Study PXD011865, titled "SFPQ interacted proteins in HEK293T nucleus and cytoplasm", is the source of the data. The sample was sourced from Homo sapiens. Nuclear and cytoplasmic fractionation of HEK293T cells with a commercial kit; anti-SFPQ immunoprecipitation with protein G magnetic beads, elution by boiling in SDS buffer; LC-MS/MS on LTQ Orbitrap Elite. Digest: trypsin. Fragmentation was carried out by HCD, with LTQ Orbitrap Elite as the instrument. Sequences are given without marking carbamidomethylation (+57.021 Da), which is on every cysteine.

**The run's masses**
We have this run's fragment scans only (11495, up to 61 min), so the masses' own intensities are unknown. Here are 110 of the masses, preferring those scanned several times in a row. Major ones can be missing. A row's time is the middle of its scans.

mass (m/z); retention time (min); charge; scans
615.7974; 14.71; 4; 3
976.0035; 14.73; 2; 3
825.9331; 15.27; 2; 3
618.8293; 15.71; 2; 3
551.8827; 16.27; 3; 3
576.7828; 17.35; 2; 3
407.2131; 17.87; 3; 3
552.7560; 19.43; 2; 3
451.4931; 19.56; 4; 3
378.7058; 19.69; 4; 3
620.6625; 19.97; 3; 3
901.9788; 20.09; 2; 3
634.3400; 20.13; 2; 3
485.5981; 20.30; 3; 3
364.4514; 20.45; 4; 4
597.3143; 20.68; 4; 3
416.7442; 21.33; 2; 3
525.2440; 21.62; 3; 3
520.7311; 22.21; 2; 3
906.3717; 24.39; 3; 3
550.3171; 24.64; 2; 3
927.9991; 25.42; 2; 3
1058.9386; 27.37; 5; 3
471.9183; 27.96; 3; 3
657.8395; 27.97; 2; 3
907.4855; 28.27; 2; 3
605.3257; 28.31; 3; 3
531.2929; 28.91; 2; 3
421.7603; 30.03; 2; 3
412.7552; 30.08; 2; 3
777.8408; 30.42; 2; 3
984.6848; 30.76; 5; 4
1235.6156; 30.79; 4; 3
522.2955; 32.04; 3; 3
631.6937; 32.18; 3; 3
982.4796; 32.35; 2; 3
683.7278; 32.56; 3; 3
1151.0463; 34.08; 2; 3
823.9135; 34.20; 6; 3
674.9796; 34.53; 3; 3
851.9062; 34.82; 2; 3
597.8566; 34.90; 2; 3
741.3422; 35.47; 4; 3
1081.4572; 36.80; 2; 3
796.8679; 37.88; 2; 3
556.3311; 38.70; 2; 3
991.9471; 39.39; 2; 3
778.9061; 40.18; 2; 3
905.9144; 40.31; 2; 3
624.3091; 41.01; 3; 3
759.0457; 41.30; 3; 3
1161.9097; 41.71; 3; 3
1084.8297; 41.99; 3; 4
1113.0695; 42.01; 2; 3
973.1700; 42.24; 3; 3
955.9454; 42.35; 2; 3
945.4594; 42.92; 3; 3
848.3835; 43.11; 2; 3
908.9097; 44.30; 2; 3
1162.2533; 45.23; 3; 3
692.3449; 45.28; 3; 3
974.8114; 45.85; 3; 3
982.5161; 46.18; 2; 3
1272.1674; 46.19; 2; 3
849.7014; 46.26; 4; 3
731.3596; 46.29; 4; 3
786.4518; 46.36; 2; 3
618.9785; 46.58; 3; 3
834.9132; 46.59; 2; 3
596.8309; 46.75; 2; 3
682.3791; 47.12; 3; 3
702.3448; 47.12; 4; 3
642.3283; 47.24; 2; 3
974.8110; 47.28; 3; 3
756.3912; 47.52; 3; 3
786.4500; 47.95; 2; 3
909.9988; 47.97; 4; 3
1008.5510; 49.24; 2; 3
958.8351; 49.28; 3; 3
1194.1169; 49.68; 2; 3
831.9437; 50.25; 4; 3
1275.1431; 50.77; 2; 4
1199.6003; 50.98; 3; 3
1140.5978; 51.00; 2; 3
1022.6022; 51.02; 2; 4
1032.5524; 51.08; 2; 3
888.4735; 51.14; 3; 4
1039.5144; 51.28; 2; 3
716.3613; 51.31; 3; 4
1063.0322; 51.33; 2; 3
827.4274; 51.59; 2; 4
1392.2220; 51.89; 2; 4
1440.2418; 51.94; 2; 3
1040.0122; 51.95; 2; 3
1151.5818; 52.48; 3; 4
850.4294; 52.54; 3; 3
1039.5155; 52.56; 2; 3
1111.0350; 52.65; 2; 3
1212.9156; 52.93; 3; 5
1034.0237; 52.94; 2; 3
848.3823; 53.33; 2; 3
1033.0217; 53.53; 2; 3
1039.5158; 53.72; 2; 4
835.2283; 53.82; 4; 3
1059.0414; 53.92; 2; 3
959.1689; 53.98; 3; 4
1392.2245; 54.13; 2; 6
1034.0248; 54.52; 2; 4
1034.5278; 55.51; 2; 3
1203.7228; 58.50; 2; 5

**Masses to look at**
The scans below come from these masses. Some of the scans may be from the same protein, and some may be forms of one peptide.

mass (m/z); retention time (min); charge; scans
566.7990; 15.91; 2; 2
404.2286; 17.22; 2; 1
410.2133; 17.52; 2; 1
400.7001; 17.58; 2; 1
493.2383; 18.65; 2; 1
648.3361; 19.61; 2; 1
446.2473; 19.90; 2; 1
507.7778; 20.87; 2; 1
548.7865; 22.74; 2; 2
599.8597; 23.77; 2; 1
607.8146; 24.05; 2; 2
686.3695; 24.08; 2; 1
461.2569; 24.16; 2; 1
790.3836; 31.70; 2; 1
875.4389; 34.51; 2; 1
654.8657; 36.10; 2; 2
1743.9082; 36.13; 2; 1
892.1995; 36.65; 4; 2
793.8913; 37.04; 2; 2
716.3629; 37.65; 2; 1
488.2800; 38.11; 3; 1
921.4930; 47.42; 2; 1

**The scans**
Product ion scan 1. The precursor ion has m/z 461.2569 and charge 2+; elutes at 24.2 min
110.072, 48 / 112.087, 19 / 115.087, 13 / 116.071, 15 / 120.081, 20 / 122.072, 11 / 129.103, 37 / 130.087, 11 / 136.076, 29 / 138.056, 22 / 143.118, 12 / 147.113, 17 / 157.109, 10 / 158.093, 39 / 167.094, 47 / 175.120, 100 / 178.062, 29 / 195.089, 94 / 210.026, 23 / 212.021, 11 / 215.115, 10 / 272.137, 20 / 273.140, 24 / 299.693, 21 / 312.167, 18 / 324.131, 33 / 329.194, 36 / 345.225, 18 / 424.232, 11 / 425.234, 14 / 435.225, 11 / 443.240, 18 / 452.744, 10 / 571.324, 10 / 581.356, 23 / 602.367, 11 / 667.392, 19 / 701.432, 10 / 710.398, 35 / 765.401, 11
Matches:
- GHELRPGR, 0.90
Labelled peaks: [(175.120, "y1"), (329.194, "y3"), (299.693, "y5(2+)"), (195.089, "b2"), (324.131, "b3"), (157.109, "y1-H2O"), (158.093, "y1-NH3"), (215.115, "y2-NH3"), (312.167, "y3-NH3"), (581.356, "y5-NH3"), (710.398, "y6-NH3"), (424.232, "y7-NH3(2+)"), (167.094, "a2"), (452.744, "p-NH3(2+)"), (110.072, "imm H"), (112.087, "imm R-NH3")]

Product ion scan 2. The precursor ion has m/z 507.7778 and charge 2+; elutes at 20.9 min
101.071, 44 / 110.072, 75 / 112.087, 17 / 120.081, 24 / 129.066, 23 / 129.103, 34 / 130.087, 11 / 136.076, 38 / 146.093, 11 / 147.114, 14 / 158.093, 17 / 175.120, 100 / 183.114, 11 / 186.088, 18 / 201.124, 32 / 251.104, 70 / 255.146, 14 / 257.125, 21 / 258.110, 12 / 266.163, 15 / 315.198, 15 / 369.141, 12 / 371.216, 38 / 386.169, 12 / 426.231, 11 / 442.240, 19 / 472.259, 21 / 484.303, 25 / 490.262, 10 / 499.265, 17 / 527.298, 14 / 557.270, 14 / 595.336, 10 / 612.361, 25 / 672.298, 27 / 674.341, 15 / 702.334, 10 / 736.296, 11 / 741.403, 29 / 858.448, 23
Matches:
- QEQGARLGR, 0.90
Labelled peaks: [(175.120, "y1"), (315.198, "y6(2+)"), (258.110, "b2"), (386.169, "b3"), (158.093, "y1-NH3"), (484.303, "y4-NH3"), (612.361, "y6-NH3"), (369.141, "b3-NH3"), (101.071, "a1"), (499.265, "p-NH3(2+)"), (257.125, "internal QGA"), (112.087, "imm R-NH3")]

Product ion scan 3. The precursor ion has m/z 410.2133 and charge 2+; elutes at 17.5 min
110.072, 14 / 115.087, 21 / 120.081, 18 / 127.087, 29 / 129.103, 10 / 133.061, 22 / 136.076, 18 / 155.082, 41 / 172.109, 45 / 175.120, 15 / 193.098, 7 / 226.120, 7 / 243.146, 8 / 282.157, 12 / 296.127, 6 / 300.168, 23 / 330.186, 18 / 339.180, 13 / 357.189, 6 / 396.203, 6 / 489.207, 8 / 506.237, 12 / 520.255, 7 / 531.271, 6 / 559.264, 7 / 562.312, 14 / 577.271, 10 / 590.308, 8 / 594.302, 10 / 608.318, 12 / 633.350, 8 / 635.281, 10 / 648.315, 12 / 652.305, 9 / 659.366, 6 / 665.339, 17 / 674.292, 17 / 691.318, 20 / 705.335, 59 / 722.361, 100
Matches:
- KNGTM(ox)PR, 0.95
Labelled peaks: [(175.120, "y1"), (520.255, "y4"), (577.271, "y5"), (691.318, "y6"), (243.146, "b2"), (300.168, "b3"), (559.264, "y5-H2O"), (674.292, "y6-NH3"), (226.120, "b2-NH3"), (282.157, "b3-H2O")]

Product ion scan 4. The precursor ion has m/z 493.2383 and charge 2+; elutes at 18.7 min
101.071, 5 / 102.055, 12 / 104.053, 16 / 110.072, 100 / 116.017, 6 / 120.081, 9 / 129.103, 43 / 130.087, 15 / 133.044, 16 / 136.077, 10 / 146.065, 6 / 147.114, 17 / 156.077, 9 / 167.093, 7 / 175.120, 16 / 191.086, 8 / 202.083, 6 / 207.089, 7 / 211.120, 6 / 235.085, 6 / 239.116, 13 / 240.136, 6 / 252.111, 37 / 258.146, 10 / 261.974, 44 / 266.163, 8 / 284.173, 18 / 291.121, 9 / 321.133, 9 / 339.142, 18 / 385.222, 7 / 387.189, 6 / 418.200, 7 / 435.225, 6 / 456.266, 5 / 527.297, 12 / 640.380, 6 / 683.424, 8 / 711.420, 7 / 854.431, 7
Matches:
- MSSFKEEK, 0.90
Labelled peaks: [(147.114, "y1"), (854.431, "y7"), (129.103, "y1-H2O"), (130.087, "y1-NH3"), (258.146, "y2-H2O"), (387.189, "y3-H2O"), (191.086, "a2"), (102.055, "imm E"), (104.053, "imm M"), (120.081, "imm F")]

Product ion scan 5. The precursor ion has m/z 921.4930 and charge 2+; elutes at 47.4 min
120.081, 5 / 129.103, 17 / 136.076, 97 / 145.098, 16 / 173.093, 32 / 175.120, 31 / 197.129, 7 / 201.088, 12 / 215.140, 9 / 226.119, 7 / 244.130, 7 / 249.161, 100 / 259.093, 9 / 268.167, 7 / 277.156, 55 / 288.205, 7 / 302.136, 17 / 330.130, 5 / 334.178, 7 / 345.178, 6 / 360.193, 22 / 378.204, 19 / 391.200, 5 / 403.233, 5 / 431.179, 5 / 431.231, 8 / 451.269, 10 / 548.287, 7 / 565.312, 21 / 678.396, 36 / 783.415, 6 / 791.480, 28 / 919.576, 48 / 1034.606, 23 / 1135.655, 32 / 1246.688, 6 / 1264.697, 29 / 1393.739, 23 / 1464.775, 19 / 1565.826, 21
Matches:
- YLTAEETDKIINYLR, 0.99
Labelled peaks: [(175.120, "y1"), (288.205, "y2"), (451.269, "y3"), (565.312, "y4"), (678.396, "y5"), (791.480, "y6"), (919.576, "y7"), (1034.606, "y8"), (1135.655, "y9"), (1264.697, "y10"), (1393.739, "y11"), (1464.775, "y12"), (1565.826, "y13"), (783.415, "y13(2+)"), (277.156, "b2"), (378.204, "b3"), (548.287, "y4-NH3"), (1246.688, "y10-H2O"), (360.193, "b3-H2O"), (431.231, "b4-H2O"), (249.161, "a2"), (145.098, "internal TA-CO"), (173.093, "internal TA"), (197.129, "internal LT-H2O"), (201.088, "internal AE"), (215.140, "internal LT"), (244.130, "internal DK"), (259.093, "internal EE"), (302.136, "internal TAE"), (330.130, "internal AEE"), (345.178, "internal TDK"), (391.200, "internal INY"), (431.179, "internal TAEE"), (136.076, "imm Y")]

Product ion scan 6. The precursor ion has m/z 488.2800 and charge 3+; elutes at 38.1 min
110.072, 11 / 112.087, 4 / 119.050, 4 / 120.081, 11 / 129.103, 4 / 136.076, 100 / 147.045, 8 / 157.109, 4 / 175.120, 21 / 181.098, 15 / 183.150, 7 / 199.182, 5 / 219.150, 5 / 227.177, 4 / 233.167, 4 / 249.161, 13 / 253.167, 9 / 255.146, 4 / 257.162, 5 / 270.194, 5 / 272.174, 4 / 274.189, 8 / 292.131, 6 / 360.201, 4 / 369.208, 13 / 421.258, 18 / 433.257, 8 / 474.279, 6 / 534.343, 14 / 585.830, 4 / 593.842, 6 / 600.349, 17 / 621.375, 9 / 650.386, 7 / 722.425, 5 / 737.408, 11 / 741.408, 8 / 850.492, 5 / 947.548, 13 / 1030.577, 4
Matches:
- YLRPPNTSLFVR, 0.99
Labelled peaks: [(175.120, "y1"), (274.189, "y2"), (421.258, "y3"), (534.343, "y4"), (621.375, "y5"), (722.425, "y6"), (1030.577, "y9"), (593.842, "y10(2+)"), (650.386, "y11(2+)"), (433.257, "b3"), (741.408, "b6"), (157.109, "y1-H2O"), (257.162, "y2-NH3"), (249.161, "a2"), (270.194, "internal LR"), (112.087, "imm R-NH3"), (120.081, "imm F"), (136.076, "imm Y")]
Likely also present: YQILPLHSQIPR, charge 3, m/z 488.95; its peaks: y2 272.174, b2 292.131, y5 600.349, y6 737.408, y7 850.492, y8 947.548

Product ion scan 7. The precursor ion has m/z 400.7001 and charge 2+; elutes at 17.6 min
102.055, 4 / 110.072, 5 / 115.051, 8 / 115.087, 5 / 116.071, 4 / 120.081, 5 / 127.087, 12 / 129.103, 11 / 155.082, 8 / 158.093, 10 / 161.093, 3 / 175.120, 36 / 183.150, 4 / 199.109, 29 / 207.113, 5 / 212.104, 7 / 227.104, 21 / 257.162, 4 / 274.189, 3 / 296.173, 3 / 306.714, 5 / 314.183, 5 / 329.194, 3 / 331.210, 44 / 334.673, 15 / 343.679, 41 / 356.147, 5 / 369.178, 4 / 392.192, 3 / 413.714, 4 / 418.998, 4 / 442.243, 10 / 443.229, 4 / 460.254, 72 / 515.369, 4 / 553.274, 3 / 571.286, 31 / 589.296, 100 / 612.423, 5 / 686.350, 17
Matches:
- GGPEEGVR, 0.99
Labelled peaks: [(175.120, "y1"), (274.189, "y2"), (331.210, "y3"), (460.254, "y4"), (589.296, "y5"), (686.350, "y6"), (343.679, "y6(2+)"), (115.051, "b2"), (212.104, "b3"), (158.093, "y1-NH3"), (257.162, "y2-NH3"), (314.183, "y3-NH3"), (442.243, "y4-H2O"), (443.229, "y4-NH3"), (571.286, "y5-H2O"), (334.673, "y6-H2O(2+)"), (127.087, "internal GP-CO"), (155.082, "internal GP"), (199.109, "internal PE-CO"), (227.104, "internal PE"), (356.147, "internal PEE"), (102.055, "imm E")]

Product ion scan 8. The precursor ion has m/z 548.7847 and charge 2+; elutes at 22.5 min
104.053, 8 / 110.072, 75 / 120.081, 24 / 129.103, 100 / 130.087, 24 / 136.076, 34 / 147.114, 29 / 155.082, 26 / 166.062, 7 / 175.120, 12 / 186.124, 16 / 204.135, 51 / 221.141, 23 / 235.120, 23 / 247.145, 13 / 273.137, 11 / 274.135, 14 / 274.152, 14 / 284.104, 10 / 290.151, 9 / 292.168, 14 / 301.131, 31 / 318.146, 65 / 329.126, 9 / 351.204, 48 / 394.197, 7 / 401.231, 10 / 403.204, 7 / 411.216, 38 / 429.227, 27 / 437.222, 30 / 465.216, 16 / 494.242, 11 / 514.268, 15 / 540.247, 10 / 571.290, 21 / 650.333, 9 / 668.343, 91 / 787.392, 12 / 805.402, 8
Matches:
- KYHPGYFGK, 0.99
Labelled peaks: [(147.114, "y1"), (204.135, "y2"), (351.204, "y3"), (514.268, "y4"), (571.290, "y5"), (668.343, "y6"), (805.402, "y7"), (403.204, "y7(2+)"), (292.168, "b2"), (429.227, "b3"), (129.103, "y1-H2O"), (130.087, "y1-NH3"), (186.124, "y2-H2O"), (411.216, "b3-H2O"), (401.231, "a3"), (155.082, "internal PG"), (235.120, "internal HP"), (273.137, "internal YH-CO"), (301.131, "internal YH"), (318.146, "internal PGY"), (465.216, "internal PGYF"), (110.072, "imm H"), (120.081, "imm F"), (136.076, "imm Y")]

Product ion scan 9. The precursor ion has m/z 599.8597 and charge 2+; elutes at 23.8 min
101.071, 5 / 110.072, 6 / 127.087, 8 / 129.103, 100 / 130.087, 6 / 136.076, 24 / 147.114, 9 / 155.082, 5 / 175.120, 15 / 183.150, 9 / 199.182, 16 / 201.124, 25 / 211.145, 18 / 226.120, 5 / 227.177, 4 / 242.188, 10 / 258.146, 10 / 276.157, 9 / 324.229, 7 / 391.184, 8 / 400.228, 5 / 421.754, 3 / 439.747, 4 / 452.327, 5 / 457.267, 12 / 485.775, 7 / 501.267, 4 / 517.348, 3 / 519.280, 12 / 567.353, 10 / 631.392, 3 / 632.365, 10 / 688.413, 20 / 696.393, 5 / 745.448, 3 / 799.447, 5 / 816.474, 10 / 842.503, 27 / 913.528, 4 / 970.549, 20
Matches:
- DIKPIIKDEK, 0.99
Labelled peaks: [(147.114, "y1"), (276.157, "y2"), (391.184, "y3"), (519.280, "y4"), (632.365, "y5"), (745.448, "y6"), (842.503, "y7"), (421.754, "y7(2+)"), (567.353, "b5"), (129.103, "y1-H2O"), (130.087, "y1-NH3"), (258.146, "y2-H2O"), (501.267, "y4-H2O"), (201.124, "a2"), (324.229, "internal PII"), (452.327, "internal IKPI"), (696.393, "internal PIIKDE")]

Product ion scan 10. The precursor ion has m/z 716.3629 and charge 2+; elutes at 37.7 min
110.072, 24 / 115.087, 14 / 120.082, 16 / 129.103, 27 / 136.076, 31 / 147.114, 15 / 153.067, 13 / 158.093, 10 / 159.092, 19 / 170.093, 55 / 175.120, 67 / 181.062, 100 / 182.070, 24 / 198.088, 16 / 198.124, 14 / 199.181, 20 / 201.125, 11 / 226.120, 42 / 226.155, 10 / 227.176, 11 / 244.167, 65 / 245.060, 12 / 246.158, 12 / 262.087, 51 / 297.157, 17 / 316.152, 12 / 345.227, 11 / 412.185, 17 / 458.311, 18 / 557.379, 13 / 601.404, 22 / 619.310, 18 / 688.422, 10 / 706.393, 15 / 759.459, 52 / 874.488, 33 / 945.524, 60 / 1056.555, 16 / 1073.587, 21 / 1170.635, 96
Matches:
- NM(ox)PQADAMVLVAR, 0.99
Labelled peaks: [(175.120, "y1"), (246.158, "y2"), (345.227, "y3"), (458.311, "y4"), (557.379, "y5"), (688.422, "y6"), (759.459, "y7"), (874.488, "y8"), (945.524, "y9"), (1073.587, "y10"), (1170.635, "y11"), (262.087, "b2"), (158.093, "y1-NH3"), (1056.555, "y10-NH3"), (198.088, "b2-CH4SO"), (245.060, "b2-NH3"), (198.124, "internal PQ-CO"), (226.120, "internal PQ"), (297.157, "internal PQA"), (412.185, "internal PQAD")]

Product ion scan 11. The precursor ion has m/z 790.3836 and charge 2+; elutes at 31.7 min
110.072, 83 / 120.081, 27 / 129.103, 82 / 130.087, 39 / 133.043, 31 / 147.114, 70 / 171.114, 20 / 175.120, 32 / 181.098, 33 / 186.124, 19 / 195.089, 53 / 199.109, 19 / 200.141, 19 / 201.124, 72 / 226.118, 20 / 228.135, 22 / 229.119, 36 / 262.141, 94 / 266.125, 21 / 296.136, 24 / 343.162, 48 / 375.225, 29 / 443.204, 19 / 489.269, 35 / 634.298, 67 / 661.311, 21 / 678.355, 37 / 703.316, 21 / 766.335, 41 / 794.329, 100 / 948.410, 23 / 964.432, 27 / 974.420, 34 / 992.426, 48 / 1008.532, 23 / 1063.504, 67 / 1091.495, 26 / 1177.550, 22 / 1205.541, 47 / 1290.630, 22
Matches:
- RN(deam)QSFCPTVNLDK, 0.70
- RNQ(deam)SFCPTVNLDK, 0.25
Labelled peaks under the best match: [(147.114, "y1"), (262.141, "y2"), (375.225, "y3"), (489.269, "y4"), (634.298, "b5"), (794.329, "b6"), (992.426, "b8"), (1091.495, "b9"), (1205.541, "b10"), (129.103, "y1-H2O"), (130.087, "y1-NH3"), (1290.630, "y11-H2O"), (974.420, "b8-H2O"), (766.335, "a6"), (964.432, "a8"), (1063.504, "a9"), (1177.550, "a10"), (171.114, "internal PT-CO"), (181.098, "internal PT-H2O"), (199.109, "internal PT"), (200.141, "internal NL-CO"), (201.124, "internal TV"), (228.135, "internal NL"), (229.119, "internal LD"), (343.162, "internal NLD"), (120.081, "imm F"), (133.043, "imm C(cam)")]

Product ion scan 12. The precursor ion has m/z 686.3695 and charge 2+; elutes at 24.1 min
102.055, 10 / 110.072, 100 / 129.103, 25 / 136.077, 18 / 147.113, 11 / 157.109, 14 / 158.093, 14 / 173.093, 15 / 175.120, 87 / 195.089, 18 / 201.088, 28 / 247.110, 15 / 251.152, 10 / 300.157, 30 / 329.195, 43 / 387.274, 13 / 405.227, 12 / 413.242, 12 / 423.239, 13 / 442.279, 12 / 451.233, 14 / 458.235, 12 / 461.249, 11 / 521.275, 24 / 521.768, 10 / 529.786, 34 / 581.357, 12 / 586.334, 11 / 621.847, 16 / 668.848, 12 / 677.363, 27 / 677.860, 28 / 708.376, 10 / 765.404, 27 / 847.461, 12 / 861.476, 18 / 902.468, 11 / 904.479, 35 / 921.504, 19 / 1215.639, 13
Matches:
- EALHGHELRPGR, 0.99
Labelled peaks: [(175.120, "y1"), (329.195, "y3"), (921.504, "y8"), (529.786, "y9(2+)"), (586.334, "y10(2+)"), (621.847, "y11(2+)"), (201.088, "b2"), (451.233, "b4"), (157.109, "y1-H2O"), (158.093, "y1-NH3"), (581.357, "y5-NH3"), (847.461, "y7-NH3"), (904.479, "y8-NH3"), (521.275, "y9-NH3(2+)"), (102.055, "a1"), (173.093, "a2"), (423.239, "a4"), (677.363, "p-H2O(2+)"), (677.860, "p-NH3(2+)"), (195.089, "internal HG"), (251.152, "internal LH"), (110.072, "imm H")]

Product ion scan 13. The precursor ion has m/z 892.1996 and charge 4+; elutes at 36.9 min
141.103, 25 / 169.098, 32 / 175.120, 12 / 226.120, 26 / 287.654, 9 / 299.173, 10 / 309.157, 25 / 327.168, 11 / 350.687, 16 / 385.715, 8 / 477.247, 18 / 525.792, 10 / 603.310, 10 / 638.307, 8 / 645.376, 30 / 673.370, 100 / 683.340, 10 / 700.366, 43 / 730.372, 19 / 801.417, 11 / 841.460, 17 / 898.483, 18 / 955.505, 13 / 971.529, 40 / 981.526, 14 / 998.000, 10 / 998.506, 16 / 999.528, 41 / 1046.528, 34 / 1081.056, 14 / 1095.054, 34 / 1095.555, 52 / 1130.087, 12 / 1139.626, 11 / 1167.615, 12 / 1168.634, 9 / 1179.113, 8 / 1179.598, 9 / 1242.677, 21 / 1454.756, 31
Matches: unassigned

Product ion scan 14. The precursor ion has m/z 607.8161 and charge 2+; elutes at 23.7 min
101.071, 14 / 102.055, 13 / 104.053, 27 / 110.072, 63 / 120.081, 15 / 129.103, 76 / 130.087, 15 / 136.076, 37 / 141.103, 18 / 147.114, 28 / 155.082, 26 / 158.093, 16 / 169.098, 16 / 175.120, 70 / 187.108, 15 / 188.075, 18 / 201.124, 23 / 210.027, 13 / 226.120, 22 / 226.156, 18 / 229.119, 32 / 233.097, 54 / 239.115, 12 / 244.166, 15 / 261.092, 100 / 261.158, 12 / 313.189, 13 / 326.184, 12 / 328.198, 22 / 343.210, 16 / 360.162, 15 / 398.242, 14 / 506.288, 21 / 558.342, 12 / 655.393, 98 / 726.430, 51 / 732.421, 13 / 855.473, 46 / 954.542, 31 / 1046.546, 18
Matches:
- MEVEAPSKPAR, 0.99
Labelled peaks: [(175.120, "y1"), (343.210, "y3"), (558.342, "y5"), (655.393, "y6"), (328.198, "y6(2+)"), (726.430, "y7"), (855.473, "y8"), (954.542, "y9"), (261.092, "b2"), (360.162, "b3"), (158.093, "y1-NH3"), (326.184, "y3-NH3"), (233.097, "a2"), (141.103, "internal AP-CO"), (169.098, "internal AP"), (201.124, "internal EV-CO"), (226.156, "internal KP"), (229.119, "internal EV"), (313.189, "internal PSK"), (102.055, "imm E"), (104.053, "imm M")]

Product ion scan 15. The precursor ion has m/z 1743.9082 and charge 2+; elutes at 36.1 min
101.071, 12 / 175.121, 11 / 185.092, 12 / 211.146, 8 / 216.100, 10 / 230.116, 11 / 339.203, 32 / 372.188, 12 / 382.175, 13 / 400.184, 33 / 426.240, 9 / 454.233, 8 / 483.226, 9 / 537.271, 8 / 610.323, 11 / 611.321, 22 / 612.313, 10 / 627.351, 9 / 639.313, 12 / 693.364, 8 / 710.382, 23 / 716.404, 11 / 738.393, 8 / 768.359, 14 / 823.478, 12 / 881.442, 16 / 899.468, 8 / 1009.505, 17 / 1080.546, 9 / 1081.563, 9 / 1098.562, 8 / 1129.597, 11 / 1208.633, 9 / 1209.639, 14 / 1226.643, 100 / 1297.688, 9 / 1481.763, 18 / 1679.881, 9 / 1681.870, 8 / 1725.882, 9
Matches:
- TQPSSQPLQSGQVLPSATPTPSAPPTSQQELQAK, 0.60
Labelled peaks: [(716.404, "y6"), (1129.597, "y10"), (1226.643, "y11"), (1297.688, "y12"), (1481.763, "y14"), (1679.881, "y16"), (230.116, "b2"), (1208.633, "y11-H2O"), (1209.639, "y11-NH3"), (483.226, "b5-H2O"), (400.184, "internal QPSS"), (426.240, "internal SQPL"), (454.233, "internal PSATP"), (610.323, "internal PSSQPL"), (611.321, "internal PLQSGQ"), (639.313, "internal PPTSQQ"), (101.071, "imm Q")]

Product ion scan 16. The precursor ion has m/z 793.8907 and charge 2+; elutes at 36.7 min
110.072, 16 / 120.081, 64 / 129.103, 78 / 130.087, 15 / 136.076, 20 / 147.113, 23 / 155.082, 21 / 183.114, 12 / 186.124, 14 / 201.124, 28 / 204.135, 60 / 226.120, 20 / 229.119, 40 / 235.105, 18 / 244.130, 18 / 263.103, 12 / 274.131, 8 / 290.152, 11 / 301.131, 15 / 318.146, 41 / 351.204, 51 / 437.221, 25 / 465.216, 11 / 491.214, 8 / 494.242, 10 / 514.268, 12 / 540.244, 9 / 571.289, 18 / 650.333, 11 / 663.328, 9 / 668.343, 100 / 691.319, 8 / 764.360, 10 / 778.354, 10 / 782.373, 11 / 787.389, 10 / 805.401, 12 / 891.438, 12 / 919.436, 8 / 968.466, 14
Against scan 8, the neutral mass is about 490.21 Da heavier. Recurring here: scan 8's y1, y2, y3, y4, y5, y6 and y7. Shifted by that mass: scan 8's b2 to 782.373 (b6 here), b3 to 919.436 (b7 here).
Matches:
- IN(deam)FDKYHPGYFGK, 0.98
Labelled peaks: [(147.113, "y1"), (204.135, "y2"), (351.204, "y3"), (514.268, "y4"), (571.289, "y5"), (668.343, "y6"), (805.401, "y7"), (968.466, "y8"), (229.119, "b2"), (491.214, "b4"), (782.373, "b6"), (919.436, "b7"), (129.103, "y1-H2O"), (130.087, "y1-NH3"), (186.124, "y2-H2O"), (764.360, "b6-H2O"), (201.124, "a2"), (891.438, "a7"), (155.082, "internal PG"), (244.130, "internal DK"), (263.103, "internal N(deam)F"), (301.131, "internal YH"), (318.146, "internal PGY"), (465.216, "internal PGYF"), (110.072, "imm H"), (120.081, "imm F"), (136.076, "imm Y")]

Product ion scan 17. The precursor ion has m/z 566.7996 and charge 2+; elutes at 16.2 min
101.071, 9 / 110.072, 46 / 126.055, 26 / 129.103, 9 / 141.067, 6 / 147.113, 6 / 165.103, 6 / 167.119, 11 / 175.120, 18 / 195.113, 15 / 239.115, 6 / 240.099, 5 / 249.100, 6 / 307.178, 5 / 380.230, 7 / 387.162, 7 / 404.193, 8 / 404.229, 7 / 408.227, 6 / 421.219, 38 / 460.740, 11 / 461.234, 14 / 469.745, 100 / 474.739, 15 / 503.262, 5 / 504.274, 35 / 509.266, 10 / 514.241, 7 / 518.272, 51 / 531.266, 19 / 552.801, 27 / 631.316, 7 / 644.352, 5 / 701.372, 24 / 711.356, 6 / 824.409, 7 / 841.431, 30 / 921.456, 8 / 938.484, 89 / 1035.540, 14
Matches: unknown

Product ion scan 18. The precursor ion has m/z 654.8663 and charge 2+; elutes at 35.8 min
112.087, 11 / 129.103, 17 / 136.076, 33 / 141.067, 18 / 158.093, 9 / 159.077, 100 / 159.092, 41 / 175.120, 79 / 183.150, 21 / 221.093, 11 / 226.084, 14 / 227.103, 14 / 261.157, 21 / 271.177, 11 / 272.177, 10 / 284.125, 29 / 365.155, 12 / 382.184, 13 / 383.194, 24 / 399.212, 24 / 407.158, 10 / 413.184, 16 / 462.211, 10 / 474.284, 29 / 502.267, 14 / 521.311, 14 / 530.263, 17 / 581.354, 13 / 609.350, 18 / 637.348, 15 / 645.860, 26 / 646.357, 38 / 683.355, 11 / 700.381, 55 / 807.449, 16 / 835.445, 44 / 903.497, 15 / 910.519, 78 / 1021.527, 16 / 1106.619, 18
Matches:
- GRGQPLPWELR, 0.80
- GRGQPLPEWLR, 0.10
Labelled peaks under the best match: [(175.120, "y1"), (700.381, "y5"), (910.519, "y7"), (399.212, "b4"), (609.350, "b6"), (1021.527, "b9"), (158.093, "y1-NH3"), (271.177, "y2-NH3"), (683.355, "y5-NH3"), (382.184, "b4-NH3"), (581.354, "a6"), (645.860, "p-H2O(2+)"), (646.357, "p-NH3(2+)"), (413.184, "internal PWE"), (112.087, "imm R-NH3"), (159.092, "imm W")]

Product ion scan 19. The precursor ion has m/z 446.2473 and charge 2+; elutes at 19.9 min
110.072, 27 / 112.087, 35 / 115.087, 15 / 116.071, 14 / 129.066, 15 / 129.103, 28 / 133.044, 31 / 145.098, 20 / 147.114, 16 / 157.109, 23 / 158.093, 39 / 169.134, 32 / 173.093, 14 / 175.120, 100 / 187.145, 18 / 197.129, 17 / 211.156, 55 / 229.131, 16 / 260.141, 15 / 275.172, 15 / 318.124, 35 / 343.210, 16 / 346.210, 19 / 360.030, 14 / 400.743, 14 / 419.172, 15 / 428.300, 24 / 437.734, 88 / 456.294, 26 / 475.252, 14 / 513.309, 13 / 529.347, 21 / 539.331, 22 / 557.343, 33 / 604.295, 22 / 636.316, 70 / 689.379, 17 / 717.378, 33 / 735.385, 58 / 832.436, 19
Matches:
- RVTISCR, 0.95
Labelled peaks: [(175.120, "y1"), (636.316, "y5"), (735.385, "y6"), (557.343, "b5"), (717.378, "b6"), (157.109, "y1-H2O"), (158.093, "y1-NH3"), (318.124, "y2-NH3"), (539.331, "b5-H2O"), (529.347, "a5"), (689.379, "a6"), (437.734, "p-NH3(2+)"), (112.087, "imm R-NH3"), (133.044, "imm C(cam)")]

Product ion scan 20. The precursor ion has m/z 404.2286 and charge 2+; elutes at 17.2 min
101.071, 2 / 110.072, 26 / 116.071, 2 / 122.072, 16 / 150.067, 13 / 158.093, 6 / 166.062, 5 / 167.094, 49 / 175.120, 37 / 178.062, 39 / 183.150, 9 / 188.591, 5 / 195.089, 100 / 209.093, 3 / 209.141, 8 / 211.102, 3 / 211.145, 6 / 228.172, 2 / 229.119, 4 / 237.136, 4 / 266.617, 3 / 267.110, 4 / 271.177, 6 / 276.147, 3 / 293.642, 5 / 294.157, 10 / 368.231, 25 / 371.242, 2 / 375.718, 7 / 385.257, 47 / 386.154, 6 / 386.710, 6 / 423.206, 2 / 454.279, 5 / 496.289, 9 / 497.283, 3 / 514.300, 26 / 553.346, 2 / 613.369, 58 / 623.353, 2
Matches:
- GHVQ(deam)PIR, 0.99
Labelled peaks: [(175.120, "y1"), (385.257, "y3"), (514.300, "y4"), (613.369, "y5"), (375.718, "y6(2+)"), (195.089, "b2"), (294.157, "b3"), (158.093, "y1-NH3"), (271.177, "y2-NH3"), (368.231, "y3-NH3"), (496.289, "y4-H2O"), (276.147, "b3-H2O"), (167.094, "a2"), (183.150, "internal PI-CO"), (209.141, "internal HV-CO"), (211.145, "internal PI"), (229.119, "internal VQ(deam)"), (237.136, "internal HV"), (110.072, "imm H")]

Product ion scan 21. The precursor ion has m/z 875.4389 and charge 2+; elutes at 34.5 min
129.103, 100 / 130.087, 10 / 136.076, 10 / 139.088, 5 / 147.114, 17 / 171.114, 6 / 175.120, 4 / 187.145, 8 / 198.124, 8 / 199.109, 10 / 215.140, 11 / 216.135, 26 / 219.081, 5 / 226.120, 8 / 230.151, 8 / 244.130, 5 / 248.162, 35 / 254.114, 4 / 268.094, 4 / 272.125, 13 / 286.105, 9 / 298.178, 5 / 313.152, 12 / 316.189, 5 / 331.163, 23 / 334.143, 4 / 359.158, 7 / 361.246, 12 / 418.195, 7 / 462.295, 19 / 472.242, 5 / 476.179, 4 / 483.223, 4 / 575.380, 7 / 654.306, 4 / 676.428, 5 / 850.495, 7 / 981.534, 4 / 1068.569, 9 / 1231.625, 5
Matches:
- SKDSTYSMSSTLTLTK, 0.99
Labelled peaks: [(147.114, "y1"), (248.162, "y2"), (361.246, "y3"), (462.295, "y4"), (575.380, "y5"), (676.428, "y6"), (850.495, "y8"), (981.534, "y9"), (1068.569, "y10"), (1231.625, "y11"), (216.135, "b2"), (331.163, "b3"), (418.195, "b4"), (129.103, "y1-H2O"), (130.087, "y1-NH3"), (230.151, "y2-H2O"), (198.124, "b2-H2O"), (199.109, "b2-NH3"), (313.152, "b3-H2O"), (187.145, "internal TL-CO"), (215.140, "internal TL"), (219.081, "internal SM"), (244.130, "internal KD"), (298.178, "internal TLT-H2O"), (316.189, "internal TLT"), (136.076, "imm Y")]

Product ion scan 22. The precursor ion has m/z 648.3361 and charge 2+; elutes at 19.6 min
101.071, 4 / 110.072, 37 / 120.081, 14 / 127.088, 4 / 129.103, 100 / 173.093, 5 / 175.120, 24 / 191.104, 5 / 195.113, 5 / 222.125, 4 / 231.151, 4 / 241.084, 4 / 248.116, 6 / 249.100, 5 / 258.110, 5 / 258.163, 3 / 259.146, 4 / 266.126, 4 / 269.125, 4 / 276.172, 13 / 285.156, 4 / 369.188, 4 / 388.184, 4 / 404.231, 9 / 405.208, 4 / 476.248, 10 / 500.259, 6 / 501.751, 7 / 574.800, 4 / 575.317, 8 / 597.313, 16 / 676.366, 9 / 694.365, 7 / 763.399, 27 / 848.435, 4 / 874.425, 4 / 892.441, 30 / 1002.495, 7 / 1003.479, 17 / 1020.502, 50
Matches:
- FKQESTVATER, 0.99
Labelled peaks: [(175.120, "y1"), (405.208, "y3"), (476.248, "y4"), (575.317, "y5"), (676.366, "y6"), (763.399, "y7"), (892.441, "y8"), (1020.502, "y9"), (574.800, "y10(2+)"), (276.172, "b2"), (404.231, "b3"), (388.184, "y3-NH3"), (1002.495, "y9-H2O"), (1003.479, "y9-NH3"), (501.751, "y9-H2O(2+)"), (258.163, "b2-H2O"), (259.146, "b2-NH3"), (173.093, "internal AT"), (258.110, "internal QE"), (101.071, "imm Q"), (120.081, "imm F")]

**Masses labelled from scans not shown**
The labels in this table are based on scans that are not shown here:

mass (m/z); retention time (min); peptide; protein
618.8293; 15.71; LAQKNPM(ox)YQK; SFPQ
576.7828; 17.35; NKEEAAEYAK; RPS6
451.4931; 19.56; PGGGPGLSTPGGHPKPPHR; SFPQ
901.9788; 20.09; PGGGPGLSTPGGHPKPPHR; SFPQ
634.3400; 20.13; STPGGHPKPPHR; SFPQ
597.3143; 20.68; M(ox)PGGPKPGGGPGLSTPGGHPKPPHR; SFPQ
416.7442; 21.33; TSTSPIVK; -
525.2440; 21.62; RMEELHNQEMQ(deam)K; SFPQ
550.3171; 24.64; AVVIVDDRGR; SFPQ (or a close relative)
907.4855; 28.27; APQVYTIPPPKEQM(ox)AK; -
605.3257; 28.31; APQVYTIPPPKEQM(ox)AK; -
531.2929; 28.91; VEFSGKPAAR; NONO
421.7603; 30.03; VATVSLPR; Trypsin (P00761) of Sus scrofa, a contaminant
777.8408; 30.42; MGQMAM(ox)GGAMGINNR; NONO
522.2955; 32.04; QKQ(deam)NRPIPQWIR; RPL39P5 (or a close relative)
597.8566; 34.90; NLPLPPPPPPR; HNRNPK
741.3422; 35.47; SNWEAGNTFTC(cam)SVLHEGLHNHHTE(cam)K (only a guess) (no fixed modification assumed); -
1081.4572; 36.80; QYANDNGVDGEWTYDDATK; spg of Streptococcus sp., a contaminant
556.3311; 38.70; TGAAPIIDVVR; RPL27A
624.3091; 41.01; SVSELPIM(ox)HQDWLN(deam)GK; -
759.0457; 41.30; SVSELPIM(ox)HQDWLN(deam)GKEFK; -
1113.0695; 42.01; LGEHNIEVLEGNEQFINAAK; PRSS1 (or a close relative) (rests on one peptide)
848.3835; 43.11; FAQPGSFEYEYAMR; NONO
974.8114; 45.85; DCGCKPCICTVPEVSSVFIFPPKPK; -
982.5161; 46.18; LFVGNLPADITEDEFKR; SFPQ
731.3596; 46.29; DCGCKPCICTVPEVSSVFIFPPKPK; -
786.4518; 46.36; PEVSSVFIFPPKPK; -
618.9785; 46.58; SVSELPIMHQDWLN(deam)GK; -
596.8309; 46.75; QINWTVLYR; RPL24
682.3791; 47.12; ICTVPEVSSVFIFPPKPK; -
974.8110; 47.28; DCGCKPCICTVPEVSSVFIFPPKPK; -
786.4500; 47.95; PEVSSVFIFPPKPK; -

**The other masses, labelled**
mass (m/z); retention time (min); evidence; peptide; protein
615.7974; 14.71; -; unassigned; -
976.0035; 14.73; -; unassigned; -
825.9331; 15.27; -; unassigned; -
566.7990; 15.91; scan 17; unassigned; -
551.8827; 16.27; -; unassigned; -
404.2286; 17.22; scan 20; GHVQ(deam)PIR; RPS26P11 (or a close relative)
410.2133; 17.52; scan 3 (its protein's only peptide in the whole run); KNGTM(ox)PR; ASB8 (rests on one peptide)
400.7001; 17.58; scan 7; GGPEEGVR; NCOA5
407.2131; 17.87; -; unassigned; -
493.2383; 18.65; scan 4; MSSFKEEK; SAFB2
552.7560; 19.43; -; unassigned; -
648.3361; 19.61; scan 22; FKQESTVATER; PNN
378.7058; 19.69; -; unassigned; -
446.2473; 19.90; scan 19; RVTISCR; -
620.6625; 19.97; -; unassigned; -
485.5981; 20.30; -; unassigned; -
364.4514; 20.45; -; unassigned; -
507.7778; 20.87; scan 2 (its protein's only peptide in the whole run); QEQGARLGR; MAP3K6 (rests on one peptide)
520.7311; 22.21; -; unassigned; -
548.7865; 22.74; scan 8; KYHPGYFGK; RPL27A
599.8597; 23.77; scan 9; DIKPIIKDEK; SAFB2
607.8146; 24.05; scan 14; MEVEAPSKPAR; C11orf98
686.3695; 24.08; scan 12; EALHGHELRPGR; RBM14
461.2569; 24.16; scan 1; GHELRPGR; RBM14
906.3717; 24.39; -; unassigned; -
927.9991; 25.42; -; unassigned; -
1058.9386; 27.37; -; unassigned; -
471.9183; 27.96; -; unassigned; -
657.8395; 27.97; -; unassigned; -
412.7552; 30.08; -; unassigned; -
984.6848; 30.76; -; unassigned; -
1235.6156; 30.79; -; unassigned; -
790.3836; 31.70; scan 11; RN(deam)QSFCPTVNLDK (site uncertain); RPL27A
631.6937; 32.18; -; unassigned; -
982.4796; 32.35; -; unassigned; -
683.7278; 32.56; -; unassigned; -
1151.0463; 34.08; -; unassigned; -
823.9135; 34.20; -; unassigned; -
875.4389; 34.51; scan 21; SKDSTYSMSSTLTLTK; -
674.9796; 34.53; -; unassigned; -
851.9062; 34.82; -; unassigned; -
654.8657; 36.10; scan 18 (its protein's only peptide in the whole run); GRGQPLPWELR (uncertain); LAMB2, if the peptide is right (rests on one peptide)
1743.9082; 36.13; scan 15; TQPSSQPLQSGQVLPSATPTPSAPPTSQQELQAK (uncertain); NCOA5, if the peptide is right
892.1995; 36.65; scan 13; unassigned; -
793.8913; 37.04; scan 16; IN(deam)FDKYHPGYFGK; RPL27A
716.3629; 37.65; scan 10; NM(ox)PQADAMVLVAR; NCOA5
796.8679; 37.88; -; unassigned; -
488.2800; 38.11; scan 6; YLRPPNTSLFVR; SRSF10
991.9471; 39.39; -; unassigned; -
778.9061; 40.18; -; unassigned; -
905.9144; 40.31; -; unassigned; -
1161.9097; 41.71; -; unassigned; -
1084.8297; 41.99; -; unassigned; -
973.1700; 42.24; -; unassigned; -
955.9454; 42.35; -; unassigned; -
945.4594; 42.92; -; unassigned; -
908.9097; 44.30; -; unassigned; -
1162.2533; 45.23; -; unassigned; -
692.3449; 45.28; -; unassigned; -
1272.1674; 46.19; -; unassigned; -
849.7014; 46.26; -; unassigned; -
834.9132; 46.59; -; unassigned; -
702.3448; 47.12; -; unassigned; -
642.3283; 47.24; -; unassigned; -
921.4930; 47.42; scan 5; YLTAEETDKIINYLR; NCOA5
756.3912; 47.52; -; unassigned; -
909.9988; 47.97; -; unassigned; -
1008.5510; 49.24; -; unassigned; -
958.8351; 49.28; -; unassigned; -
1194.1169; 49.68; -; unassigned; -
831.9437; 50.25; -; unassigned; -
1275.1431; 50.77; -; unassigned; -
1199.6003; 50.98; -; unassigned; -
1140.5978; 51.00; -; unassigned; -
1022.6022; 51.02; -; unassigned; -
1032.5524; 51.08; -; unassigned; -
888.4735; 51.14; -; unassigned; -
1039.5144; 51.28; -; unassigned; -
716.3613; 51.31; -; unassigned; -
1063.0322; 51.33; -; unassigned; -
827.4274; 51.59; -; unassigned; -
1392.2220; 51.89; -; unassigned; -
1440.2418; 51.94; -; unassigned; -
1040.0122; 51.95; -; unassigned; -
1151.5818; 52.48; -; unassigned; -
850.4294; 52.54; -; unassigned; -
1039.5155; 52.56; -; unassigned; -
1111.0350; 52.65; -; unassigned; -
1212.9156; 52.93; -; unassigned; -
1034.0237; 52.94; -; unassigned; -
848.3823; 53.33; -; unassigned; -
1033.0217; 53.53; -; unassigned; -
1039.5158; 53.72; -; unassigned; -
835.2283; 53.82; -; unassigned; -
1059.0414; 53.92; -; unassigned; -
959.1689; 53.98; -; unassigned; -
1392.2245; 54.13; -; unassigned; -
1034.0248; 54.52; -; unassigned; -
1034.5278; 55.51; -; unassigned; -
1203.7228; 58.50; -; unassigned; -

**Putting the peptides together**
- Scans 1 and 12: 2 peptides of RNA-binding protein 14 (RBM14, Q96PK6). These scans cover residues 53-64 of its 669 residues.
- Scans 4 and 9: 2 peptides of Scaffold attachment factor B2 (SAFB2, Q14151). These scans cover residues 381-398 of its 953 residues.
- Scans 5, 7 and 10: 3 peptides of Nuclear receptor coactivator 5 (NCOA5, Q9HCD5). These scans cover residues 280-292, 328-335 and 354-368 of its 579 residues. Scan 15 may belong here too.
- Scans 8, 11 and 16: 3 peptides of Large ribosomal subunit protein uL15 (RPL27A, P46776). These scans cover residues 43-55 and 65-77 of its 148 residues.